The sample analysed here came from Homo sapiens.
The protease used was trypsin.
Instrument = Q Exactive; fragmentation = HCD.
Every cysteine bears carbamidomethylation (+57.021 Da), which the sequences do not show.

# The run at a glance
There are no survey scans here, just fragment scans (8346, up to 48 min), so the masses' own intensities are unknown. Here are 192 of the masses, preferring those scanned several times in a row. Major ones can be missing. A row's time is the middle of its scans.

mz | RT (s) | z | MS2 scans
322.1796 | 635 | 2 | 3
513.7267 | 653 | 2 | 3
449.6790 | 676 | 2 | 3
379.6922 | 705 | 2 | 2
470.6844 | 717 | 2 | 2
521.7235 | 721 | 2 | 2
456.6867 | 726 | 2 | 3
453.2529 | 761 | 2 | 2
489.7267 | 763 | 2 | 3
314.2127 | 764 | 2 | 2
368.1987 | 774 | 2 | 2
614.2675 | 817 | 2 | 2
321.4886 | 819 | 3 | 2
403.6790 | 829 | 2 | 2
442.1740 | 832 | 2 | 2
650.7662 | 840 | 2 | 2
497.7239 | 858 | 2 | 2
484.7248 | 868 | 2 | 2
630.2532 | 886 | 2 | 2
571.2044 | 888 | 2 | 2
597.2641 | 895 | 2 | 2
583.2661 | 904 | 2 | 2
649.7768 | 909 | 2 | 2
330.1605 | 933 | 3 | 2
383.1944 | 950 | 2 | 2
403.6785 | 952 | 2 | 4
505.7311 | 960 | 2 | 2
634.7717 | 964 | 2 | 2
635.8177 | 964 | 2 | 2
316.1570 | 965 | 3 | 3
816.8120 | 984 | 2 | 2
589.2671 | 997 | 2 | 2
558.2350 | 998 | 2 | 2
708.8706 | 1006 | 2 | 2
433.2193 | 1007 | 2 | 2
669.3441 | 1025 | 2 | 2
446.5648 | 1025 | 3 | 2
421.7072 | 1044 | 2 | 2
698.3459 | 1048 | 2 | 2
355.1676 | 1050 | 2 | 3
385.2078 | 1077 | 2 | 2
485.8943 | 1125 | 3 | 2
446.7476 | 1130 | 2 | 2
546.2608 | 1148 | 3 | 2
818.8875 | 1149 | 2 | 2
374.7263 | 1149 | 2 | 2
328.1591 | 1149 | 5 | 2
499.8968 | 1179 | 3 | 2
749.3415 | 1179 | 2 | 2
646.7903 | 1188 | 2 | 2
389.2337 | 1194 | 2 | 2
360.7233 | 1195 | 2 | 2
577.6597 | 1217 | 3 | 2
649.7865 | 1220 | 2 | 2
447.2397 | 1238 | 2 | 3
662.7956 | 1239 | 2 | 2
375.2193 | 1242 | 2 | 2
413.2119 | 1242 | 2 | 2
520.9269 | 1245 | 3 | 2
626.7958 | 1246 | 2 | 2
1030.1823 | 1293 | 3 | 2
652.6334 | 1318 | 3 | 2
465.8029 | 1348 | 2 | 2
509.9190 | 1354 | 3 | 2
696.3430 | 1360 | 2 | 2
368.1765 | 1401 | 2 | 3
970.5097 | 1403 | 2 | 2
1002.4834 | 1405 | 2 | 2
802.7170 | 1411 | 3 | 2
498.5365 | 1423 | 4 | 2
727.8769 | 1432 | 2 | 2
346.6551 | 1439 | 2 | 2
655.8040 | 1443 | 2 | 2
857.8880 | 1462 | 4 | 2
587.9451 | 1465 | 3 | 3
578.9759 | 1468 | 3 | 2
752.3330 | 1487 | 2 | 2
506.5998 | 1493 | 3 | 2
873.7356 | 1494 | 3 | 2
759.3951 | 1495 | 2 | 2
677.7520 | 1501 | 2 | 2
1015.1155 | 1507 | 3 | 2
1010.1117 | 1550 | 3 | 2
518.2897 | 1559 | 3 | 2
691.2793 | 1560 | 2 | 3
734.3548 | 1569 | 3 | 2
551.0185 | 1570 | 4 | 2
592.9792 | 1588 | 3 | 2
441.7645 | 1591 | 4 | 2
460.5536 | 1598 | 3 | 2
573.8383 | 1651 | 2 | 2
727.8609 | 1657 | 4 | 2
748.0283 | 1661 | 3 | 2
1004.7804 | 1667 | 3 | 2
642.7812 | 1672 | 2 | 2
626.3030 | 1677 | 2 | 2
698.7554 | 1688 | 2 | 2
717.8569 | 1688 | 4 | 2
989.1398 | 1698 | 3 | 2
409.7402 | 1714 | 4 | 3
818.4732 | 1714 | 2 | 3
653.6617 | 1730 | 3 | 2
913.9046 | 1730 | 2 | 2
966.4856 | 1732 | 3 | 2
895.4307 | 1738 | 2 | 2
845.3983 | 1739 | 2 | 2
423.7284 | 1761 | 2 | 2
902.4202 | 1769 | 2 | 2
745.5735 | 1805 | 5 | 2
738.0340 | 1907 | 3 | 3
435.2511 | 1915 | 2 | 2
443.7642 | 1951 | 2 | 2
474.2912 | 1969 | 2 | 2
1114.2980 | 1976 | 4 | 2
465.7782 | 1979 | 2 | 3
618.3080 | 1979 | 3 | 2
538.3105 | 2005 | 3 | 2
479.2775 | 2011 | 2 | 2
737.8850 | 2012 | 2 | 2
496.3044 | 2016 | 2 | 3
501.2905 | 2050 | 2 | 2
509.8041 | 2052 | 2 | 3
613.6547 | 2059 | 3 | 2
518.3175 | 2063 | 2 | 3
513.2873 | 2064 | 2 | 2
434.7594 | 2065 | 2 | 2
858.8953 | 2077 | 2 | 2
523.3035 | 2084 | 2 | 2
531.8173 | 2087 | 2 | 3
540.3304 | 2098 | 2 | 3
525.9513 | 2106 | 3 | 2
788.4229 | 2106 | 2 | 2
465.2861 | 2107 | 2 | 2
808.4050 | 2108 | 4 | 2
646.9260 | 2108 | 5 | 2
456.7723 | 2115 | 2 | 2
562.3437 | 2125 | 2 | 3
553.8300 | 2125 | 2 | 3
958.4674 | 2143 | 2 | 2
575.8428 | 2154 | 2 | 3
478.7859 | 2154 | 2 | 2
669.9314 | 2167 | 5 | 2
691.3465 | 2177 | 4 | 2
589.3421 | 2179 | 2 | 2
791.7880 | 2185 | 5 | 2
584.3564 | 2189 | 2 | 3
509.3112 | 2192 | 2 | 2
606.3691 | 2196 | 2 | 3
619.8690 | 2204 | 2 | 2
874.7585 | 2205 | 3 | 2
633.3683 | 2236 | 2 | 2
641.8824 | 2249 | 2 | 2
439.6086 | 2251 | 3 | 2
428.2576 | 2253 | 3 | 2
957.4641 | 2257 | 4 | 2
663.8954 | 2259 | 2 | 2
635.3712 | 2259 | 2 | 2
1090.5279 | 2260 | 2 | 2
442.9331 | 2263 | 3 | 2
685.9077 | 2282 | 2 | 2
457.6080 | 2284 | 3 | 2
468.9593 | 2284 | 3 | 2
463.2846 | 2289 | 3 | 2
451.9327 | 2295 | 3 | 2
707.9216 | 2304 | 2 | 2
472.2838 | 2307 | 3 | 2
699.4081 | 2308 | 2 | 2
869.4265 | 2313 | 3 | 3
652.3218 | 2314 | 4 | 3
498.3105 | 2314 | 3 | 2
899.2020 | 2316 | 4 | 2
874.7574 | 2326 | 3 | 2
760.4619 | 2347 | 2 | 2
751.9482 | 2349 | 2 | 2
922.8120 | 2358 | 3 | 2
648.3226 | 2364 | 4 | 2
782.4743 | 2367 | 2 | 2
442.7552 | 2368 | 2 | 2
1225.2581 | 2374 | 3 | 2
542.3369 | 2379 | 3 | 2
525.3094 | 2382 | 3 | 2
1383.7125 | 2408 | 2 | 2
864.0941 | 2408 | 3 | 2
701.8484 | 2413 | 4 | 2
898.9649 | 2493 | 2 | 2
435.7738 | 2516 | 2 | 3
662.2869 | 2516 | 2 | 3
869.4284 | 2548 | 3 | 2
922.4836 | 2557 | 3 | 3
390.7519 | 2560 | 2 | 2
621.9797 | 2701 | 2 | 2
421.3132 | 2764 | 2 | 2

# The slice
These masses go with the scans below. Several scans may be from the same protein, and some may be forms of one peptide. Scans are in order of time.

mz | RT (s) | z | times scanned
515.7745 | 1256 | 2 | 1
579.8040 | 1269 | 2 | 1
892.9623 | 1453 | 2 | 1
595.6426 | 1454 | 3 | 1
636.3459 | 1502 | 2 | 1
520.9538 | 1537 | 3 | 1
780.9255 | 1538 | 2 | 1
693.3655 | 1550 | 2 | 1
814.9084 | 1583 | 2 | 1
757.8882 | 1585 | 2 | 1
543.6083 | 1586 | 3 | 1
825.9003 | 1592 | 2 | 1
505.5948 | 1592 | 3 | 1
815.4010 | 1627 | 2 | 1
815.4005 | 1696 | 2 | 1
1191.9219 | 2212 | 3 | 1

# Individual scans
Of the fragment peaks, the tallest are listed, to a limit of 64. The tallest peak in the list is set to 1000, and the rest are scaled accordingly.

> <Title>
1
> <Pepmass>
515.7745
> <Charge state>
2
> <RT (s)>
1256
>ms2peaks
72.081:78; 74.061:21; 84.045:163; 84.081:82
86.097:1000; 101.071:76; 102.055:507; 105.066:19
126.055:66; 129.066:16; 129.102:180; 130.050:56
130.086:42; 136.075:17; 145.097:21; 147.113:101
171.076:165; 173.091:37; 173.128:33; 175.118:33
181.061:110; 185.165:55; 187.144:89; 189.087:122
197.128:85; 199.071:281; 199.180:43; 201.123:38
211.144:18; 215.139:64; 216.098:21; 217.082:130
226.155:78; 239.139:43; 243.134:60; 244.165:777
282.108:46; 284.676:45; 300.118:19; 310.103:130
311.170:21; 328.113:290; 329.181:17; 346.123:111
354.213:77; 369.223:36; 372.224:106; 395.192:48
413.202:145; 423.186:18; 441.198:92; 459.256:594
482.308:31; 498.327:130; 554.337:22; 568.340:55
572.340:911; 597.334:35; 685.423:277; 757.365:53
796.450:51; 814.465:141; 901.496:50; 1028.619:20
Possible peptides:
* ESEILSQPK (0.99)
Protein: Partner and localizer of BRCA2 (PALB2, Q86YC2)
Identified fragments: 147.113: y1 | 244.165: y2 | 372.224: y3 | 459.256: y4 | 572.340: y5 | 685.423: y6 | 814.465: y7 | 901.496: y8 | 217.082: b2 | 346.123: b3 | 129.102: y1-H2O | 130.086: y1-NH3 | 226.155: y2-H2O | 354.213: y3-H2O | 796.450: y7-H2O | 199.071: b2-H2O | 328.113: b3-H2O | 441.198: b4-H2O | 102.055: a1 | 189.087: a2 | 173.128: internal-LS-CO | 201.123: internal-LS | 215.139: internal-EI-CO | 216.098: internal-SQ | 243.134: internal-EI | 311.170: internal-LSQ-H2O | 329.181: internal-LSQ | 84.045: imm. E-H2O | 84.081: imm. K-NH3 | 86.097: imm. L/I | 101.071: imm. Q

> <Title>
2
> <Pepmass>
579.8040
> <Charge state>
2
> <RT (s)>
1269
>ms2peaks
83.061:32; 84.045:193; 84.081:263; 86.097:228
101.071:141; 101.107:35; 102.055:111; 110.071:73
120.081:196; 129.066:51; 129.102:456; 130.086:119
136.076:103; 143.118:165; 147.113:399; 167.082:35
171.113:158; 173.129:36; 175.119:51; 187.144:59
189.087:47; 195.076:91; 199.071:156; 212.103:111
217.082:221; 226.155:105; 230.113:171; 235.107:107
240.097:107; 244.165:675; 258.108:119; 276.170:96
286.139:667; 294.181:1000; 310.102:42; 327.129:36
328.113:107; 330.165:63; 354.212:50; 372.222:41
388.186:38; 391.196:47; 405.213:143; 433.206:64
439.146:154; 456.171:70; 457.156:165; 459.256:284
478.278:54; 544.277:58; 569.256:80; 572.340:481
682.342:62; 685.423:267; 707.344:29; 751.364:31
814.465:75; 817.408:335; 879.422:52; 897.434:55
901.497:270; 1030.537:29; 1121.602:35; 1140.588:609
Against scan 1, the neutral mass is about 128.06 Da heavier. Shared peaks include that scan's y1, y2, y3, y4, y5, y6, y7 and y8.
Possible peptides:
* QESEILSQPK (0.99)
Protein: Partner and localizer of BRCA2 (PALB2, Q86YC2)
Identified fragments: 147.113: y1 | 244.165: y2 | 372.222: y3 | 459.256: y4 | 572.340: y5 | 685.423: y6 | 814.465: y7 | 901.497: y8 | 1030.537: y9 | 258.108: b2 | 129.102: y1-H2O | 130.086: y1-NH3 | 226.155: y2-H2O | 354.212: y3-H2O | 240.097: b2-H2O | 327.129: b3-H2O | 328.113: b3-NH3 | 456.171: b4-H2O | 457.156: b4-NH3 | 569.256: b5-H2O | 682.342: b6-H2O | 897.434: b8-H2O | 101.071: a1 | 230.113: a2 | 330.165: internal-SEI | 84.045: imm. E-H2O | 84.081: imm. K-NH3 | 86.097: imm. L/I | 101.107: imm. K | 102.055: imm. E

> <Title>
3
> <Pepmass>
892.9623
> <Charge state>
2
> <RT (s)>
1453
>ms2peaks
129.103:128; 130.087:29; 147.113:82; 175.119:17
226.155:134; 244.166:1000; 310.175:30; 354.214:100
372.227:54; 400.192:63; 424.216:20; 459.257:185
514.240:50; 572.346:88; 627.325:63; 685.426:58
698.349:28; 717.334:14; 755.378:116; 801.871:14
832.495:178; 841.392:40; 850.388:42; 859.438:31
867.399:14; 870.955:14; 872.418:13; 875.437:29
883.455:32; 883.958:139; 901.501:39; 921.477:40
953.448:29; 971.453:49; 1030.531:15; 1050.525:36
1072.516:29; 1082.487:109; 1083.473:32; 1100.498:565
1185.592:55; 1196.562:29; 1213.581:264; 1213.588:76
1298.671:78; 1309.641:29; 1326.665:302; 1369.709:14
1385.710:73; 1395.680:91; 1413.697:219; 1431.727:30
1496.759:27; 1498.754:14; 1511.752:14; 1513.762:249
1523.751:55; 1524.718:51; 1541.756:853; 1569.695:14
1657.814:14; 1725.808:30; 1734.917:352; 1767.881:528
Against scan 2, the neutral mass is about 626.32 Da heavier. The peaks in common include scan 2's y1, y2, y3, y4, y5, y6, y8 and y9.
Possible peptides:
* RNENLQESEILSQPK (0.99)
Protein: Partner and localizer of BRCA2 (PALB2, Q86YC2)
Identified fragments: 147.113: y1 | 244.166: y2 | 372.227: y3 | 459.257: y4 | 572.346: y5 | 685.426: y6 | 901.501: y8 | 1030.531: y9 | 400.192: b3 | 514.240: b4 | 627.325: b5 | 755.378: b6 | 971.453: b8 | 1100.498: b9 | 1213.581: b10 | 1326.665: b11 | 1413.697: b12 | 1541.756: b13 | 129.103: y1-H2O | 130.087: y1-NH3 | 226.155: y2-H2O | 354.214: y3-H2O | 1496.759: y13-H2O | 867.399: b7-NH3 | 953.448: b8-H2O | 1082.487: b9-H2O | 1083.473: b9-NH3 | 1196.562: b10-NH3 | 1309.641: b11-NH3 | 1395.680: b12-H2O | 698.349: b12-H2O++ | 1523.751: b13-H2O | 1524.718: b13-NH3 | 1185.592: a10 | 1298.671: a11 | 1385.710: a12 | 1513.762: a13 | 883.958: parent-H2O++

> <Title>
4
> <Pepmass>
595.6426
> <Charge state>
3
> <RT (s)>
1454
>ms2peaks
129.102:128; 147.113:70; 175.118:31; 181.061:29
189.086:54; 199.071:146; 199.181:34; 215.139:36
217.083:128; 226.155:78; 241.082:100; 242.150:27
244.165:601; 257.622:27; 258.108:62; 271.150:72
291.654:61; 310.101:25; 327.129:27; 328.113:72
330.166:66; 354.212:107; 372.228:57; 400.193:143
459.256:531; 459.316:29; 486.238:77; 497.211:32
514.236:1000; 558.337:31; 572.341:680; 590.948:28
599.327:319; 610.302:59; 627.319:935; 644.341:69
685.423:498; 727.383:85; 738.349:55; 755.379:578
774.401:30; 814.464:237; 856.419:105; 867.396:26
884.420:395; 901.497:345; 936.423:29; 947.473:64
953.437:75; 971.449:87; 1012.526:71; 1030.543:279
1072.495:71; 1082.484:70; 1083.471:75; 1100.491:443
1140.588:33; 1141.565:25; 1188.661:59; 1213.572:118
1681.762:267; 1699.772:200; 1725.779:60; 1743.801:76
Same neutral mass as scan 3, at another charge and at about the same time. Shared peaks include scan 3's y1, y2, y3, y4, y5, y6, y8 and y9.
Possible peptides:
* RNENLQESEILSQPK (0.99)
Protein: Partner and localizer of BRCA2 (PALB2, Q86YC2)
Identified fragments: 147.113: y1 | 244.165: y2 | 372.228: y3 | 459.256: y4 | 572.341: y5 | 685.423: y6 | 814.464: y7 | 901.497: y8 | 1030.543: y9 | 271.150: b2 | 400.193: b3 | 514.236: b4 | 257.622: b4++ | 627.319: b5 | 755.379: b6 | 884.420: b7 | 971.449: b8 | 1100.491: b9 | 1213.572: b10 | 129.102: y1-H2O | 226.155: y2-H2O | 354.212: y3-H2O | 1012.526: y9-H2O | 1140.588: y10-H2O | 1141.565: y10-NH3 | 497.211: b4-NH3 | 738.349: b6-NH3 | 867.396: b7-NH3 | 953.437: b8-H2O | 1082.484: b9-H2O | 1083.471: b9-NH3 | 486.238: a4 | 599.327: a5 | 727.383: a6 | 1072.495: a9 | 189.086: internal-ES-CO | 199.071: internal-ES-H2O | 217.083: internal-ES | 242.150: internal-LQ | 258.108: internal-QE | 330.166: internal-SEI

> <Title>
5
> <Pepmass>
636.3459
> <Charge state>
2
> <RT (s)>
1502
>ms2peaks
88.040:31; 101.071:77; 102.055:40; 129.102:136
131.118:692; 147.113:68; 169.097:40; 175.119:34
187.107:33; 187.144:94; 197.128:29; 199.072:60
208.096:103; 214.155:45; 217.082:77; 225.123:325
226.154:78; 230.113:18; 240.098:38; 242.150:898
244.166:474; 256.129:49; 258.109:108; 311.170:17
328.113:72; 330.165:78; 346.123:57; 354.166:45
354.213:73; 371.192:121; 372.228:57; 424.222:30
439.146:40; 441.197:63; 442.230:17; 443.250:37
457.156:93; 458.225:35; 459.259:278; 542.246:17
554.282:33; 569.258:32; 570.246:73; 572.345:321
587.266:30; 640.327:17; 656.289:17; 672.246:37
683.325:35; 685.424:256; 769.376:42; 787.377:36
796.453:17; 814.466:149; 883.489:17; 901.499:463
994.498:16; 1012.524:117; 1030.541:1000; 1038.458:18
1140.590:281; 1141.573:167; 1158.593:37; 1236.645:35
Against scan 2, the neutral mass is about 113.08 Da heavier. Recurring here: that scan's y2, y3, y4, y5, y6, y7, y8 and y9. Moved by the same mass: scan 2's b2 to 371.192 (b3 here).
Possible peptides:
* LQESEILSQPK (0.99)
Protein: Partner and localizer of BRCA2 (PALB2, Q86YC2)
Identified fragments: 147.113: y1 | 244.166: y2 | 372.228: y3 | 459.259: y4 | 572.345: y5 | 685.424: y6 | 814.466: y7 | 901.499: y8 | 1030.541: y9 | 1158.593: y10 | 242.150: b2 | 371.192: b3 | 458.225: b4 | 587.266: b5 | 129.102: y1-H2O | 226.154: y2-H2O | 354.213: y3-H2O | 442.230: y4-NH3 | 796.453: y7-H2O | 883.489: y8-H2O | 1012.524: y9-H2O | 1140.590: y10-H2O | 1141.573: y10-NH3 | 225.123: b2-NH3 | 354.166: b3-NH3 | 441.197: b4-NH3 | 569.258: b5-H2O | 570.246: b5-NH3 | 683.325: b6-NH3 | 214.155: a2 | 199.072: internal-ES-H2O | 217.082: internal-ES | 230.113: internal-QE-CO | 240.098: internal-QE-H2O | 258.109: internal-QE | 328.113: internal-ESE-H2O | 330.165: internal-SEI | 346.123: internal-ESE | 443.250: internal-SEIL | 101.071: imm. Q | 102.055: imm. E

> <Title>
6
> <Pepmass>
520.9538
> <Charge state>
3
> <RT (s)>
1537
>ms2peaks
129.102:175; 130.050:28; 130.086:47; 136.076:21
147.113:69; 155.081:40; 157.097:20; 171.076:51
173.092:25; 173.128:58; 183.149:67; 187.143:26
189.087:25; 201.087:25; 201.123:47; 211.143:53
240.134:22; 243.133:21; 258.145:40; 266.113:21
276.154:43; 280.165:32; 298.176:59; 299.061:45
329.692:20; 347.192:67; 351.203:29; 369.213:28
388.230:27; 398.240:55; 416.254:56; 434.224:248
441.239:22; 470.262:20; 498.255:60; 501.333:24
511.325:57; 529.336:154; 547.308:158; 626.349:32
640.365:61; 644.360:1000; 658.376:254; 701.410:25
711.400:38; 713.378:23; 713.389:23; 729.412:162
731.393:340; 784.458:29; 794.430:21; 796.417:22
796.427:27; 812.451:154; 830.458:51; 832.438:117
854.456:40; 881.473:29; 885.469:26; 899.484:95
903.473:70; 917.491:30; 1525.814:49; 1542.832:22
Possible peptides:
* KSLSLEATSPLSAEK (0.99)
Protein: Partner and localizer of BRCA2 (PALB2, Q86YC2)
Identified fragments: 147.113: y1 | 276.154: y2 | 347.192: y3 | 434.224: y4 | 547.308: y5 | 644.360: y6 | 731.393: y7 | 832.438: y8 | 903.473: y9 | 416.254: b4 | 529.336: b5 | 658.376: b6 | 329.692: b6++ | 729.412: b7 | 830.458: b8 | 917.491: b9 | 129.102: y1-H2O | 130.086: y1-NH3 | 258.145: y2-H2O | 626.349: y6-H2O | 713.378: y7-H2O | 885.469: y9-H2O | 398.240: b4-H2O | 511.325: b5-H2O | 640.365: b6-H2O | 711.400: b7-H2O | 812.451: b8-H2O | 899.484: b9-H2O | 155.081: internal-AT-H2O | 171.076: internal-TS-H2O | 173.092: internal-AT | 173.128: internal-SL-CO | 183.149: internal-PL-CO | 189.087: internal-TS | 201.087: internal-EA | 201.123: internal-SL | 211.143: internal-PL | 243.133: internal-LE | 280.165: internal-SPL-H2O | 298.176: internal-SPL | 369.213: internal-PLSA | 498.255: internal-PLSAE

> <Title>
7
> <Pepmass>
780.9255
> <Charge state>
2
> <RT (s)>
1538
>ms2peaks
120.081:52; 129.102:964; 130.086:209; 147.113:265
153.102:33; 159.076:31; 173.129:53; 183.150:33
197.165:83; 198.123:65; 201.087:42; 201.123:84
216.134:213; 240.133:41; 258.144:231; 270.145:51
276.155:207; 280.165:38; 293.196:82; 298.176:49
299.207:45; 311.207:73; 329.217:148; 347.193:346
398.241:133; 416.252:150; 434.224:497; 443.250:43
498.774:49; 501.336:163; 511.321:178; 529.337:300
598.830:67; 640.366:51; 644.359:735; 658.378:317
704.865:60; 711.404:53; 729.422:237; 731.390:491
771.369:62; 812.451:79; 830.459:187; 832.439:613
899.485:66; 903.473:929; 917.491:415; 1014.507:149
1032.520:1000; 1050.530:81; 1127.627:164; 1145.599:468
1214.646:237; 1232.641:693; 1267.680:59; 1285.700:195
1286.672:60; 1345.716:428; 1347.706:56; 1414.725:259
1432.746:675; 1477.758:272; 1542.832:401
The same neutral mass as scan 6, at another charge and at about the same time. Recurring here: scan 6's y1, y2, y3, y4, y6, y7, y8 and y9.
Possible peptides:
* KSLSLEATSPLSAEK (0.99)
Protein: Partner and localizer of BRCA2 (PALB2, Q86YC2)
Identified fragments: 147.113: y1 | 276.155: y2 | 347.193: y3 | 434.224: y4 | 644.359: y6 | 731.390: y7 | 832.439: y8 | 903.473: y9 | 1032.520: y10 | 1145.599: y11 | 1232.641: y12 | 1345.716: y13 | 1432.746: y14 | 216.134: b2 | 329.217: b3 | 416.252: b4 | 529.337: b5 | 658.378: b6 | 729.422: b7 | 830.459: b8 | 917.491: b9 | 1127.627: b11 | 1214.646: b12 | 1285.700: b13 | 1414.725: b14 | 129.102: y1-H2O | 130.086: y1-NH3 | 258.144: y2-H2O | 1014.507: y10-H2O | 198.123: b2-H2O | 311.207: b3-H2O | 398.241: b4-H2O | 511.321: b5-H2O | 640.366: b6-H2O | 711.404: b7-H2O | 812.451: b8-H2O | 899.485: b9-H2O | 498.774: b10-H2O++ | 598.830: b12-H2O++ | 1267.680: b13-H2O | 501.336: a5 | 159.076: internal-SA | 173.129: internal-SL-CO | 201.087: internal-EA | 201.123: internal-SL | 280.165: internal-SPL-H2O | 298.176: internal-SPL | 443.250: internal-LSLE

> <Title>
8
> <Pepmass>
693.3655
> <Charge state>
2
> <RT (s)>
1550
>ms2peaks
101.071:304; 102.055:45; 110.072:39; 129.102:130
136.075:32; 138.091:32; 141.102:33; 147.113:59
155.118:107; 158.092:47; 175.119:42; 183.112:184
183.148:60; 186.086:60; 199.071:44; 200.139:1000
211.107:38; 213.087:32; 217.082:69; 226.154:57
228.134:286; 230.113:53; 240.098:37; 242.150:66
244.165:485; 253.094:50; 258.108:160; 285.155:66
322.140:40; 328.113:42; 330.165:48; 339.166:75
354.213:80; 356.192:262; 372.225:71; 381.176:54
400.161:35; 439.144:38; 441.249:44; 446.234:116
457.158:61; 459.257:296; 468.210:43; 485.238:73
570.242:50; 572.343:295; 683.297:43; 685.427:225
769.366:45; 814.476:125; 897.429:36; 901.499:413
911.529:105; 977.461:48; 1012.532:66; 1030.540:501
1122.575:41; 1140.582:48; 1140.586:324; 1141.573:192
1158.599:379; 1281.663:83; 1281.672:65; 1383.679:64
Relative to scan 5, this peptide measures about 114.04 Da heavier. Shared peaks include that scan's y3, y4, y5, y6, y7, y8, y9 and y10. Shifted by that mass: that scan's b2 to 356.192 (b3 here), b3 to 485.238 (b4 here).
Possible peptides:
* NLQESEILSQPK (0.99)
Protein: Partner and localizer of BRCA2 (PALB2, Q86YC2)
Identified fragments: 147.113: y1 | 244.165: y2 | 372.225: y3 | 459.257: y4 | 572.343: y5 | 685.427: y6 | 814.476: y7 | 901.499: y8 | 1030.540: y9 | 1158.599: y10 | 228.134: b2 | 356.192: b3 | 485.238: b4 | 129.102: y1-H2O | 226.154: y2-H2O | 354.213: y3-H2O | 441.249: y4-H2O | 1012.532: y9-H2O | 1140.586: y10-H2O | 1141.573: y10-NH3 | 211.107: b2-NH3 | 339.166: b3-NH3 | 468.210: b4-NH3 | 683.297: b6-H2O | 200.139: a2 | 199.071: internal-ES-H2O | 217.082: internal-ES | 230.113: internal-QE-CO | 240.098: internal-QE-H2O | 242.150: internal-LQ | 258.108: internal-QE | 330.165: internal-SEI | 101.071: imm. Q | 102.055: imm. E

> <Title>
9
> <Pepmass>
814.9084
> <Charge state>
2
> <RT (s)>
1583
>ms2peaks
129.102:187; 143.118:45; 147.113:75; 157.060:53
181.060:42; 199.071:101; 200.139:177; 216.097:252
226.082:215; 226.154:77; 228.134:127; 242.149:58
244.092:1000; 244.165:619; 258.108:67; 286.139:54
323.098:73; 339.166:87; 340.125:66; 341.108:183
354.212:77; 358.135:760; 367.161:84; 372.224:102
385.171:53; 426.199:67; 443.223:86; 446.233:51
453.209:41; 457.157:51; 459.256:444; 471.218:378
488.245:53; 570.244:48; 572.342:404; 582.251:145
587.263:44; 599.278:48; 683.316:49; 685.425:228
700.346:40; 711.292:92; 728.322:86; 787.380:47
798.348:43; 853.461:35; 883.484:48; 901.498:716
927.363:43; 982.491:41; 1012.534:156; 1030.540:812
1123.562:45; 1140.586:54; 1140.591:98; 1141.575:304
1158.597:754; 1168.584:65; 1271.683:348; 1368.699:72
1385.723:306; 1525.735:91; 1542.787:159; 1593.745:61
Compared with scan 4, the neutral mass is about 156.10 Da lighter. Recurring here: scan 4's y1, y2, y3, y4, y5, y6, y8 and y9. Shifted by that mass: that scan's b3 to 244.092 (b2 here), b4 to 358.135 (b3 here), b5 to 471.218 (b4 here), b6 to 599.278 (b5 here), b7 to 728.322 (b6 here).
Possible peptides:
* NENLQESEILSQPK (0.99)
Protein: Partner and localizer of BRCA2 (PALB2, Q86YC2)
Identified fragments: 147.113: y1 | 244.165: y2 | 372.224: y3 | 459.256: y4 | 572.342: y5 | 685.425: y6 | 901.498: y8 | 1030.540: y9 | 1158.597: y10 | 1271.683: y11 | 1385.723: y12 | 244.092: b2 | 358.135: b3 | 471.218: b4 | 599.278: b5 | 728.322: b6 | 129.102: y1-H2O | 226.154: y2-H2O | 354.212: y3-H2O | 883.484: y8-H2O | 1012.534: y9-H2O | 1140.591: y10-H2O | 1141.575: y10-NH3 | 1368.699: y12-NH3 | 226.082: b2-H2O | 340.125: b3-H2O | 341.108: b3-NH3 | 453.209: b4-H2O | 582.251: b5-NH3 | 711.292: b6-NH3 | 927.363: b8-NH3 | 216.097: a2 | 443.223: a4 | 200.139: internal-NL-CO | 228.134: internal-NL | 242.149: internal-LQ | 258.108: internal-QE

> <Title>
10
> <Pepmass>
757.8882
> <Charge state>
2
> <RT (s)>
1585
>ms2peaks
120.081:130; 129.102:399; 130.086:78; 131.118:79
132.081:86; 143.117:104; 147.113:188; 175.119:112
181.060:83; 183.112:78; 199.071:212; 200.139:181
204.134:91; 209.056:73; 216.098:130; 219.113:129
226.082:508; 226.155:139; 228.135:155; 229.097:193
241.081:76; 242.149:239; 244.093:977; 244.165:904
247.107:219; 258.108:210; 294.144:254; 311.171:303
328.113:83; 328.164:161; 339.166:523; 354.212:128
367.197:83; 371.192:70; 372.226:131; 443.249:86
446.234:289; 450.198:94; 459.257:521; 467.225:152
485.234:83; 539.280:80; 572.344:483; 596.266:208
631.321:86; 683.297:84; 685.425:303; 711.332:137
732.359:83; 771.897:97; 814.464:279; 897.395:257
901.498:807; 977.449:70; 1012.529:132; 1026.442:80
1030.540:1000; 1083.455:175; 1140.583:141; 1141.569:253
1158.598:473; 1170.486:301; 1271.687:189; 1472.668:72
Against scan 9, this peptide measures about 114.04 Da lighter. Shared peaks include scan 9's y3, y4, y5, y6, y8, y9, y10 and y11. Moved by the same mass: that scan's b3 to 244.093 (b2 here), b5 to 485.234 (b4 here).
Possible peptides:
* ENLQESEILSQPK (0.99)
Protein: Partner and localizer of BRCA2 (PALB2, Q86YC2)
Identified fragments: 147.113: y1 | 244.165: y2 | 372.226: y3 | 459.257: y4 | 572.344: y5 | 685.425: y6 | 814.464: y7 | 901.498: y8 | 1030.540: y9 | 1158.598: y10 | 1271.687: y11 | 244.093: b2 | 485.234: b4 | 129.102: y1-H2O | 130.086: y1-NH3 | 226.155: y2-H2O | 354.212: y3-H2O | 1012.529: y9-H2O | 1140.583: y10-H2O | 1141.569: y10-NH3 | 226.082: b2-H2O | 339.166: b3-H2O | 467.225: b4-H2O | 596.266: b5-H2O | 683.297: b6-H2O | 216.098: a2 | 200.139: internal-NL-CO | 228.135: internal-NL | 242.149: internal-LQ | 258.108: internal-QE | 371.192: internal-LQE | 443.249: internal-SEIL

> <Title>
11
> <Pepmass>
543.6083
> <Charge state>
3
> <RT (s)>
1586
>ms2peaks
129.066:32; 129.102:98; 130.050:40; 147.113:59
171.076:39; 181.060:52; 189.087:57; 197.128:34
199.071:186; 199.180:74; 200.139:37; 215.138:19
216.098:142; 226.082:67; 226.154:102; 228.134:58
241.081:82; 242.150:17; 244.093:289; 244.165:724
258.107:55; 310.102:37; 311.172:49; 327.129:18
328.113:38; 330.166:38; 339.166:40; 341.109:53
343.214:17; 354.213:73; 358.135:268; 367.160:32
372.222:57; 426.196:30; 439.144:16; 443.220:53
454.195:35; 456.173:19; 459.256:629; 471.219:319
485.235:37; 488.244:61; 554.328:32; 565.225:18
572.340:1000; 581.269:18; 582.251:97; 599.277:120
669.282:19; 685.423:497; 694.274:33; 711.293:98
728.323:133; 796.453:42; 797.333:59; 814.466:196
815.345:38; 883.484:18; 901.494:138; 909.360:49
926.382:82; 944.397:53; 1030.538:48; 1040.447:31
The same neutral mass as scan 9, at another charge and at about the same time. The peaks in common include scan 9's y1, y2, y3, y4, y5, y6, y8 and y9.
Possible peptides:
* NENLQESEILSQPK (0.99)
Protein: Partner and localizer of BRCA2 (PALB2, Q86YC2)
Identified fragments: 147.113: y1 | 244.165: y2 | 372.222: y3 | 459.256: y4 | 572.340: y5 | 685.423: y6 | 343.214: y6++ | 814.466: y7 | 901.494: y8 | 1030.538: y9 | 244.093: b2 | 358.135: b3 | 471.219: b4 | 599.277: b5 | 728.323: b6 | 815.345: b7 | 944.397: b8 | 129.102: y1-H2O | 226.154: y2-H2O | 354.213: y3-H2O | 554.328: y5-H2O | 796.453: y7-H2O | 883.484: y8-H2O | 226.082: b2-H2O | 341.109: b3-NH3 | 454.195: b4-NH3 | 581.269: b5-H2O | 582.251: b5-NH3 | 711.293: b6-NH3 | 797.333: b7-H2O | 926.382: b8-H2O | 1040.447: b9-NH3 | 216.098: a2 | 200.139: internal-NL-CO | 228.134: internal-NL | 242.150: internal-LQ | 258.107: internal-QE | 330.166: internal-SEI | 485.235: internal-ENLQ

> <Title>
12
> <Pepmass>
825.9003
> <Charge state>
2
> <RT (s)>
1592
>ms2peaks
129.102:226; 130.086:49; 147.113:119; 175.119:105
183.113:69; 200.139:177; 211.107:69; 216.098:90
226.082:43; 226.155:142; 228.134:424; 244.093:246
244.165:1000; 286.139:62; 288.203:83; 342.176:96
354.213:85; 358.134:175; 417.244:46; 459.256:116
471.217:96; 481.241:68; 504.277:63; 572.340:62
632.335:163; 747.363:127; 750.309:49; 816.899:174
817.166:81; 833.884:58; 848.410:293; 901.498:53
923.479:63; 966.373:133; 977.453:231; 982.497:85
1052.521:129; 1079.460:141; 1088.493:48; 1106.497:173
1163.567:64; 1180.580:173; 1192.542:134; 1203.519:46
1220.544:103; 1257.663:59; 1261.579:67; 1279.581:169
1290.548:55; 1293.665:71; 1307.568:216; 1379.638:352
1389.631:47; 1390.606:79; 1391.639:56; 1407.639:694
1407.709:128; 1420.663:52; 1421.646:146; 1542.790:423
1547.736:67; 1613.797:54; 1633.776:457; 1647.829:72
Relative to scan 11, this peptide measures about 21.98 Da heavier. Recurring here: scan 11's b2, b3, b4, y1, y2, y4, y5 and y8. Shifted by that mass: that scan's b6 to 750.309, b8 to 966.373, y9 to 1052.521.
Possible peptides:
* NENLQESEILSQPK with a sodium ion in place of a proton (+21.982 Da) (unlocalised) (0.90)
Protein: Partner and localizer of BRCA2 (PALB2, Q86YC2)
Identified fragments: 147.113: y1 | 244.165: y2 | 459.256: y4 | 572.340: y5 | 901.498: y8 | 1052.521: y9 | 1180.580: y10 | 1293.665: y11 | 1407.709: y12 | 244.093: b2 | 358.134: b3 | 471.217: b4 | 750.309: b6 | 966.373: b8 | 1079.460: b9 | 1192.542: b10 | 1279.581: b11 | 1407.639: b12 | 129.102: y1-H2O | 130.086: y1-NH3 | 226.155: y2-H2O | 354.213: y3-H2O | 226.082: b2-H2O | 1389.631: b12-H2O | 1390.606: b12-NH3 | 216.098: a2 | 1379.638: a12 | 816.899: parent-H2O++ | 200.139: internal-NL-CO | 228.134: internal-NL

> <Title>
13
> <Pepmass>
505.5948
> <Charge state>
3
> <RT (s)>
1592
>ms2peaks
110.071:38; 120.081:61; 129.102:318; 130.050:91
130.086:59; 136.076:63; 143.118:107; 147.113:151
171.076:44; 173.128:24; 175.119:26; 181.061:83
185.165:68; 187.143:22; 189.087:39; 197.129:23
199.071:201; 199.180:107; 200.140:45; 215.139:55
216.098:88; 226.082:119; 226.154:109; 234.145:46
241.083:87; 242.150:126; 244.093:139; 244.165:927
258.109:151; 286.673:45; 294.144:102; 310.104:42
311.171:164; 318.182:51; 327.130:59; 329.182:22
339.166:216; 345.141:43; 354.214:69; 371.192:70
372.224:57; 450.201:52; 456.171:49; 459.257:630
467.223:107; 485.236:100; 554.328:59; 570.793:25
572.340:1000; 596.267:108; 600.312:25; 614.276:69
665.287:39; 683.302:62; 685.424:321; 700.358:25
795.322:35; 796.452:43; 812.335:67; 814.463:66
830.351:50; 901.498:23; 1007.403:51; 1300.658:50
The same neutral mass as scan 10, at another charge and at about the same time. Shared peaks include that scan's y1, y2, y3, y4, y5, y6, y7 and y8.
Possible peptides:
* ENLQESEILSQPK (0.99)
Protein: Partner and localizer of BRCA2 (PALB2, Q86YC2)
Identified fragments: 147.113: y1 | 244.165: y2 | 372.224: y3 | 459.257: y4 | 572.340: y5 | 286.673: y5++ | 685.424: y6 | 814.463: y7 | 901.498: y8 | 244.093: b2 | 485.236: b4 | 614.276: b5 | 830.351: b7 | 129.102: y1-H2O | 130.086: y1-NH3 | 226.154: y2-H2O | 354.214: y3-H2O | 554.328: y5-H2O | 796.452: y7-H2O | 570.793: y10-H2O++ | 226.082: b2-H2O | 339.166: b3-H2O | 467.223: b4-H2O | 596.267: b5-H2O | 683.302: b6-H2O | 812.335: b7-H2O | 216.098: a2 | 329.182: a3 | 242.150: internal-LQ | 258.109: internal-QE | 327.130: internal-QES-H2O | 345.141: internal-QES | 371.192: internal-LQE

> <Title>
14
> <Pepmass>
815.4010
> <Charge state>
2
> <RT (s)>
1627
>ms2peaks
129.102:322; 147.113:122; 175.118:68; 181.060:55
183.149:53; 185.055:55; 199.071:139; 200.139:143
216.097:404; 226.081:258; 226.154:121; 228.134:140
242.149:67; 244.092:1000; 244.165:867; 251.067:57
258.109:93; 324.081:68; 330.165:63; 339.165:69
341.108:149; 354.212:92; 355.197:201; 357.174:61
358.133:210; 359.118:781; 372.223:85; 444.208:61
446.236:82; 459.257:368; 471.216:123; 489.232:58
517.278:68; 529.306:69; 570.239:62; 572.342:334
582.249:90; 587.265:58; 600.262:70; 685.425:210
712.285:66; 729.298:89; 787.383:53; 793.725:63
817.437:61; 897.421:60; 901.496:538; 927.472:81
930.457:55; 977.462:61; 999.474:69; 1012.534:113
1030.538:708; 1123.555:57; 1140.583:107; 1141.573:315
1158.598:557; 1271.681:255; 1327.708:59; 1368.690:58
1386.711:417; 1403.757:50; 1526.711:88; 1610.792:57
Compared with scan 11, this peptide measures about 0.98 Da heavier. The peaks in common include scan 11's y1, y2, y3, y4, y5, y6, y8 and y9. Shifted by that mass: scan 11's b3 to 359.118, b5 to 600.262, b6 to 729.298.
Possible peptides:
* NEN[Deamidated]LQESEILSQPK (0.99)
Protein: Partner and localizer of BRCA2 (PALB2, Q86YC2)
Identified fragments: 147.113: y1 | 244.165: y2 | 372.223: y3 | 459.257: y4 | 572.342: y5 | 685.425: y6 | 901.496: y8 | 1030.538: y9 | 1158.598: y10 | 1271.681: y11 | 1386.711: y12 | 244.092: b2 | 359.118: b3 | 600.262: b5 | 729.298: b6 | 129.102: y1-H2O | 226.154: y2-H2O | 354.212: y3-H2O | 355.197: y3-NH3 | 1012.534: y9-H2O | 1140.583: y10-H2O | 1141.573: y10-NH3 | 1368.690: y12-H2O | 226.081: b2-H2O | 341.108: b3-H2O | 582.249: b5-H2O | 216.097: a2 | 242.149: internal-LQ | 258.109: internal-QE | 330.165: internal-SEI | 357.174: internal-N[Deamidated]LQ

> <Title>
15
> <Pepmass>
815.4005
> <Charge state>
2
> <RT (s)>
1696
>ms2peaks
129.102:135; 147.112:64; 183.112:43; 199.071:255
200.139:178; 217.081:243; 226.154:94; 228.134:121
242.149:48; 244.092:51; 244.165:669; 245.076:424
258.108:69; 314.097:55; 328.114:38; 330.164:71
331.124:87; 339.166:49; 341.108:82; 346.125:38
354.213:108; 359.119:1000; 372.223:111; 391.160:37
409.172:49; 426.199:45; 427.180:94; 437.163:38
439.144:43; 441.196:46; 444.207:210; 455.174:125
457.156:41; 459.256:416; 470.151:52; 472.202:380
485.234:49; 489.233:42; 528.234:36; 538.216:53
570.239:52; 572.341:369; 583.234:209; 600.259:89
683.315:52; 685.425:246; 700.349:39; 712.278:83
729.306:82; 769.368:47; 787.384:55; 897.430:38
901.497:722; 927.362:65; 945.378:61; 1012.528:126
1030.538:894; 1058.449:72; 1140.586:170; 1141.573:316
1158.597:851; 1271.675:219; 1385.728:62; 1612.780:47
The same precursor as scan 14. A modification may sit on another residue here, which would move the fragments between the two sites. Shared peaks include scan 14's y3, y4, y5, y6, y8, y9, y10 and y11.
Possible peptides:
* N[Deamidated]ENLQESEILSQPK (0.95)
Protein: Partner and localizer of BRCA2 (PALB2, Q86YC2)
Identified fragments: 147.112: y1 | 244.165: y2 | 372.223: y3 | 459.256: y4 | 572.341: y5 | 685.425: y6 | 901.497: y8 | 1030.538: y9 | 1158.597: y10 | 1271.675: y11 | 1385.728: y12 | 245.076: b2 | 359.119: b3 | 472.202: b4 | 600.259: b5 | 729.306: b6 | 945.378: b8 | 129.102: y1-H2O | 226.154: y2-H2O | 354.213: y3-H2O | 1012.528: y9-H2O | 1140.586: y10-H2O | 1141.573: y10-NH3 | 341.108: b3-H2O | 455.174: b4-NH3 | 583.234: b5-NH3 | 712.278: b6-NH3 | 927.362: b8-H2O | 217.081: a2 | 331.124: a3 | 444.207: a4 | 200.139: internal-NL-CO | 228.134: internal-NL | 242.149: internal-LQ | 244.092: internal-EN | 258.108: internal-QE | 328.114: internal-ESE-H2O | 330.164: internal-SEI | 346.125: internal-ESE | 485.234: internal-ENLQ

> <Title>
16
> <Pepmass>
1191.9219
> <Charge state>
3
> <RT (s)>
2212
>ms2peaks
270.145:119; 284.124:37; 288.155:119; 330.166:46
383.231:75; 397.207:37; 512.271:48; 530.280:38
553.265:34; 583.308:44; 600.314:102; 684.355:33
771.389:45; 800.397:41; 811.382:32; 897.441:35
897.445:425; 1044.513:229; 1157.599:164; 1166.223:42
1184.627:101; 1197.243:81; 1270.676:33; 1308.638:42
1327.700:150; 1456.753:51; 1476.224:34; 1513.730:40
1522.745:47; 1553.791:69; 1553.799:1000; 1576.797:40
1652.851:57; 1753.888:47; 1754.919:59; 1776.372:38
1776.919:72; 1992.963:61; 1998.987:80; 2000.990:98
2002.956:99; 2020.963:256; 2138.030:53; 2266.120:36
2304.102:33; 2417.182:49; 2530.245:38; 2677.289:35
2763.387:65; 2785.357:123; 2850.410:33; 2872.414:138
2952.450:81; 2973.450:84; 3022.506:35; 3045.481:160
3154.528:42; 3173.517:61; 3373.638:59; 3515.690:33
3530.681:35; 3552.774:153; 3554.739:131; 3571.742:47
Possible peptides:
* SLSLEATSPLSAEKHSCTVPEGLLFPAEYYVR, carrying a sodium ion in place of a proton (+21.982 Da) at an undetermined site (0.90)
Protein: Partner and localizer of BRCA2 (PALB2, Q86YC2)
Identified fragments: 600.314: y4 | 800.397: y6 | 897.445: y7 | 1044.513: y8 | 1270.676: y10 | 1327.700: y11 | 1456.753: y12 | 1553.799: y13 | 1652.851: y14 | 1753.888: y15 | 2000.990: y17 | 2138.030: y18 | 2266.120: y19 | 2785.357: y24 | 2872.414: y25 | 2973.450: y26 | 1522.745: y27++ | 3173.517: y28 | 3373.638: y30 | 288.155: b3 | 530.280: b5 | 1157.599: b12 | 1308.638: b13 | 2020.963: b19 | 2304.102: b22 | 2417.182: b23 | 2530.245: b24 | 2677.289: b25 | 1513.730: y27-H2O++ | 270.145: b3-H2O | 383.231: b4-H2O | 512.271: b5-H2O | 583.308: b6-H2O | 684.355: b7-H2O | 771.389: b8-H2O | 2002.956: b19-H2O | 1992.963: a19 | 284.124: internal-PEG | 330.166: internal-SLE | 397.207: internal-PEGL

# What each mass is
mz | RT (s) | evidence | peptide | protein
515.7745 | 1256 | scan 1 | ESEILSQPK | PALB2
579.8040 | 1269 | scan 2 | QESEILSQPK | PALB2
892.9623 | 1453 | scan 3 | RNENLQESEILSQPK | PALB2
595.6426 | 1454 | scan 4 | RNENLQESEILSQPK | PALB2
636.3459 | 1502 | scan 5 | LQESEILSQPK | PALB2
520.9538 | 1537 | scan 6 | KSLSLEATSPLSAEK | PALB2
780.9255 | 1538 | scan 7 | KSLSLEATSPLSAEK | PALB2
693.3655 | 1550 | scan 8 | NLQESEILSQPK | PALB2
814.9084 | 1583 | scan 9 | NENLQESEILSQPK | PALB2
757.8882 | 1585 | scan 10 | ENLQESEILSQPK | PALB2
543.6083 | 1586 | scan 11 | NENLQESEILSQPK | PALB2
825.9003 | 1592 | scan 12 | NENLQESEILSQPK, carrying a sodium ion in place of a proton (+21.982 Da) at an undetermined site | PALB2
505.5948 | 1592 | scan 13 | ENLQESEILSQPK | PALB2
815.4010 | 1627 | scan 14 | NEN[Deamidated]LQESEILSQPK | PALB2
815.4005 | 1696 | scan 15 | N[Deamidated]ENLQESEILSQPK | PALB2
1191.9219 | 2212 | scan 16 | SLSLEATSPLSAEKHSCTVPEGLLFPAEYYVR, carrying a sodium ion in place of a proton (+21.982 Da) at an undetermined site | PALB2

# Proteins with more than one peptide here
- Scans 1, 2, 3, 4, 5, 6, 7, 8, 9, 10, 11, 12, 13, 14, 15 and 16: 9 peptides of Partner and localizer of BRCA2 (PALB2, Q86YC2). These scans cover residues 365-411 of its 1186 residues.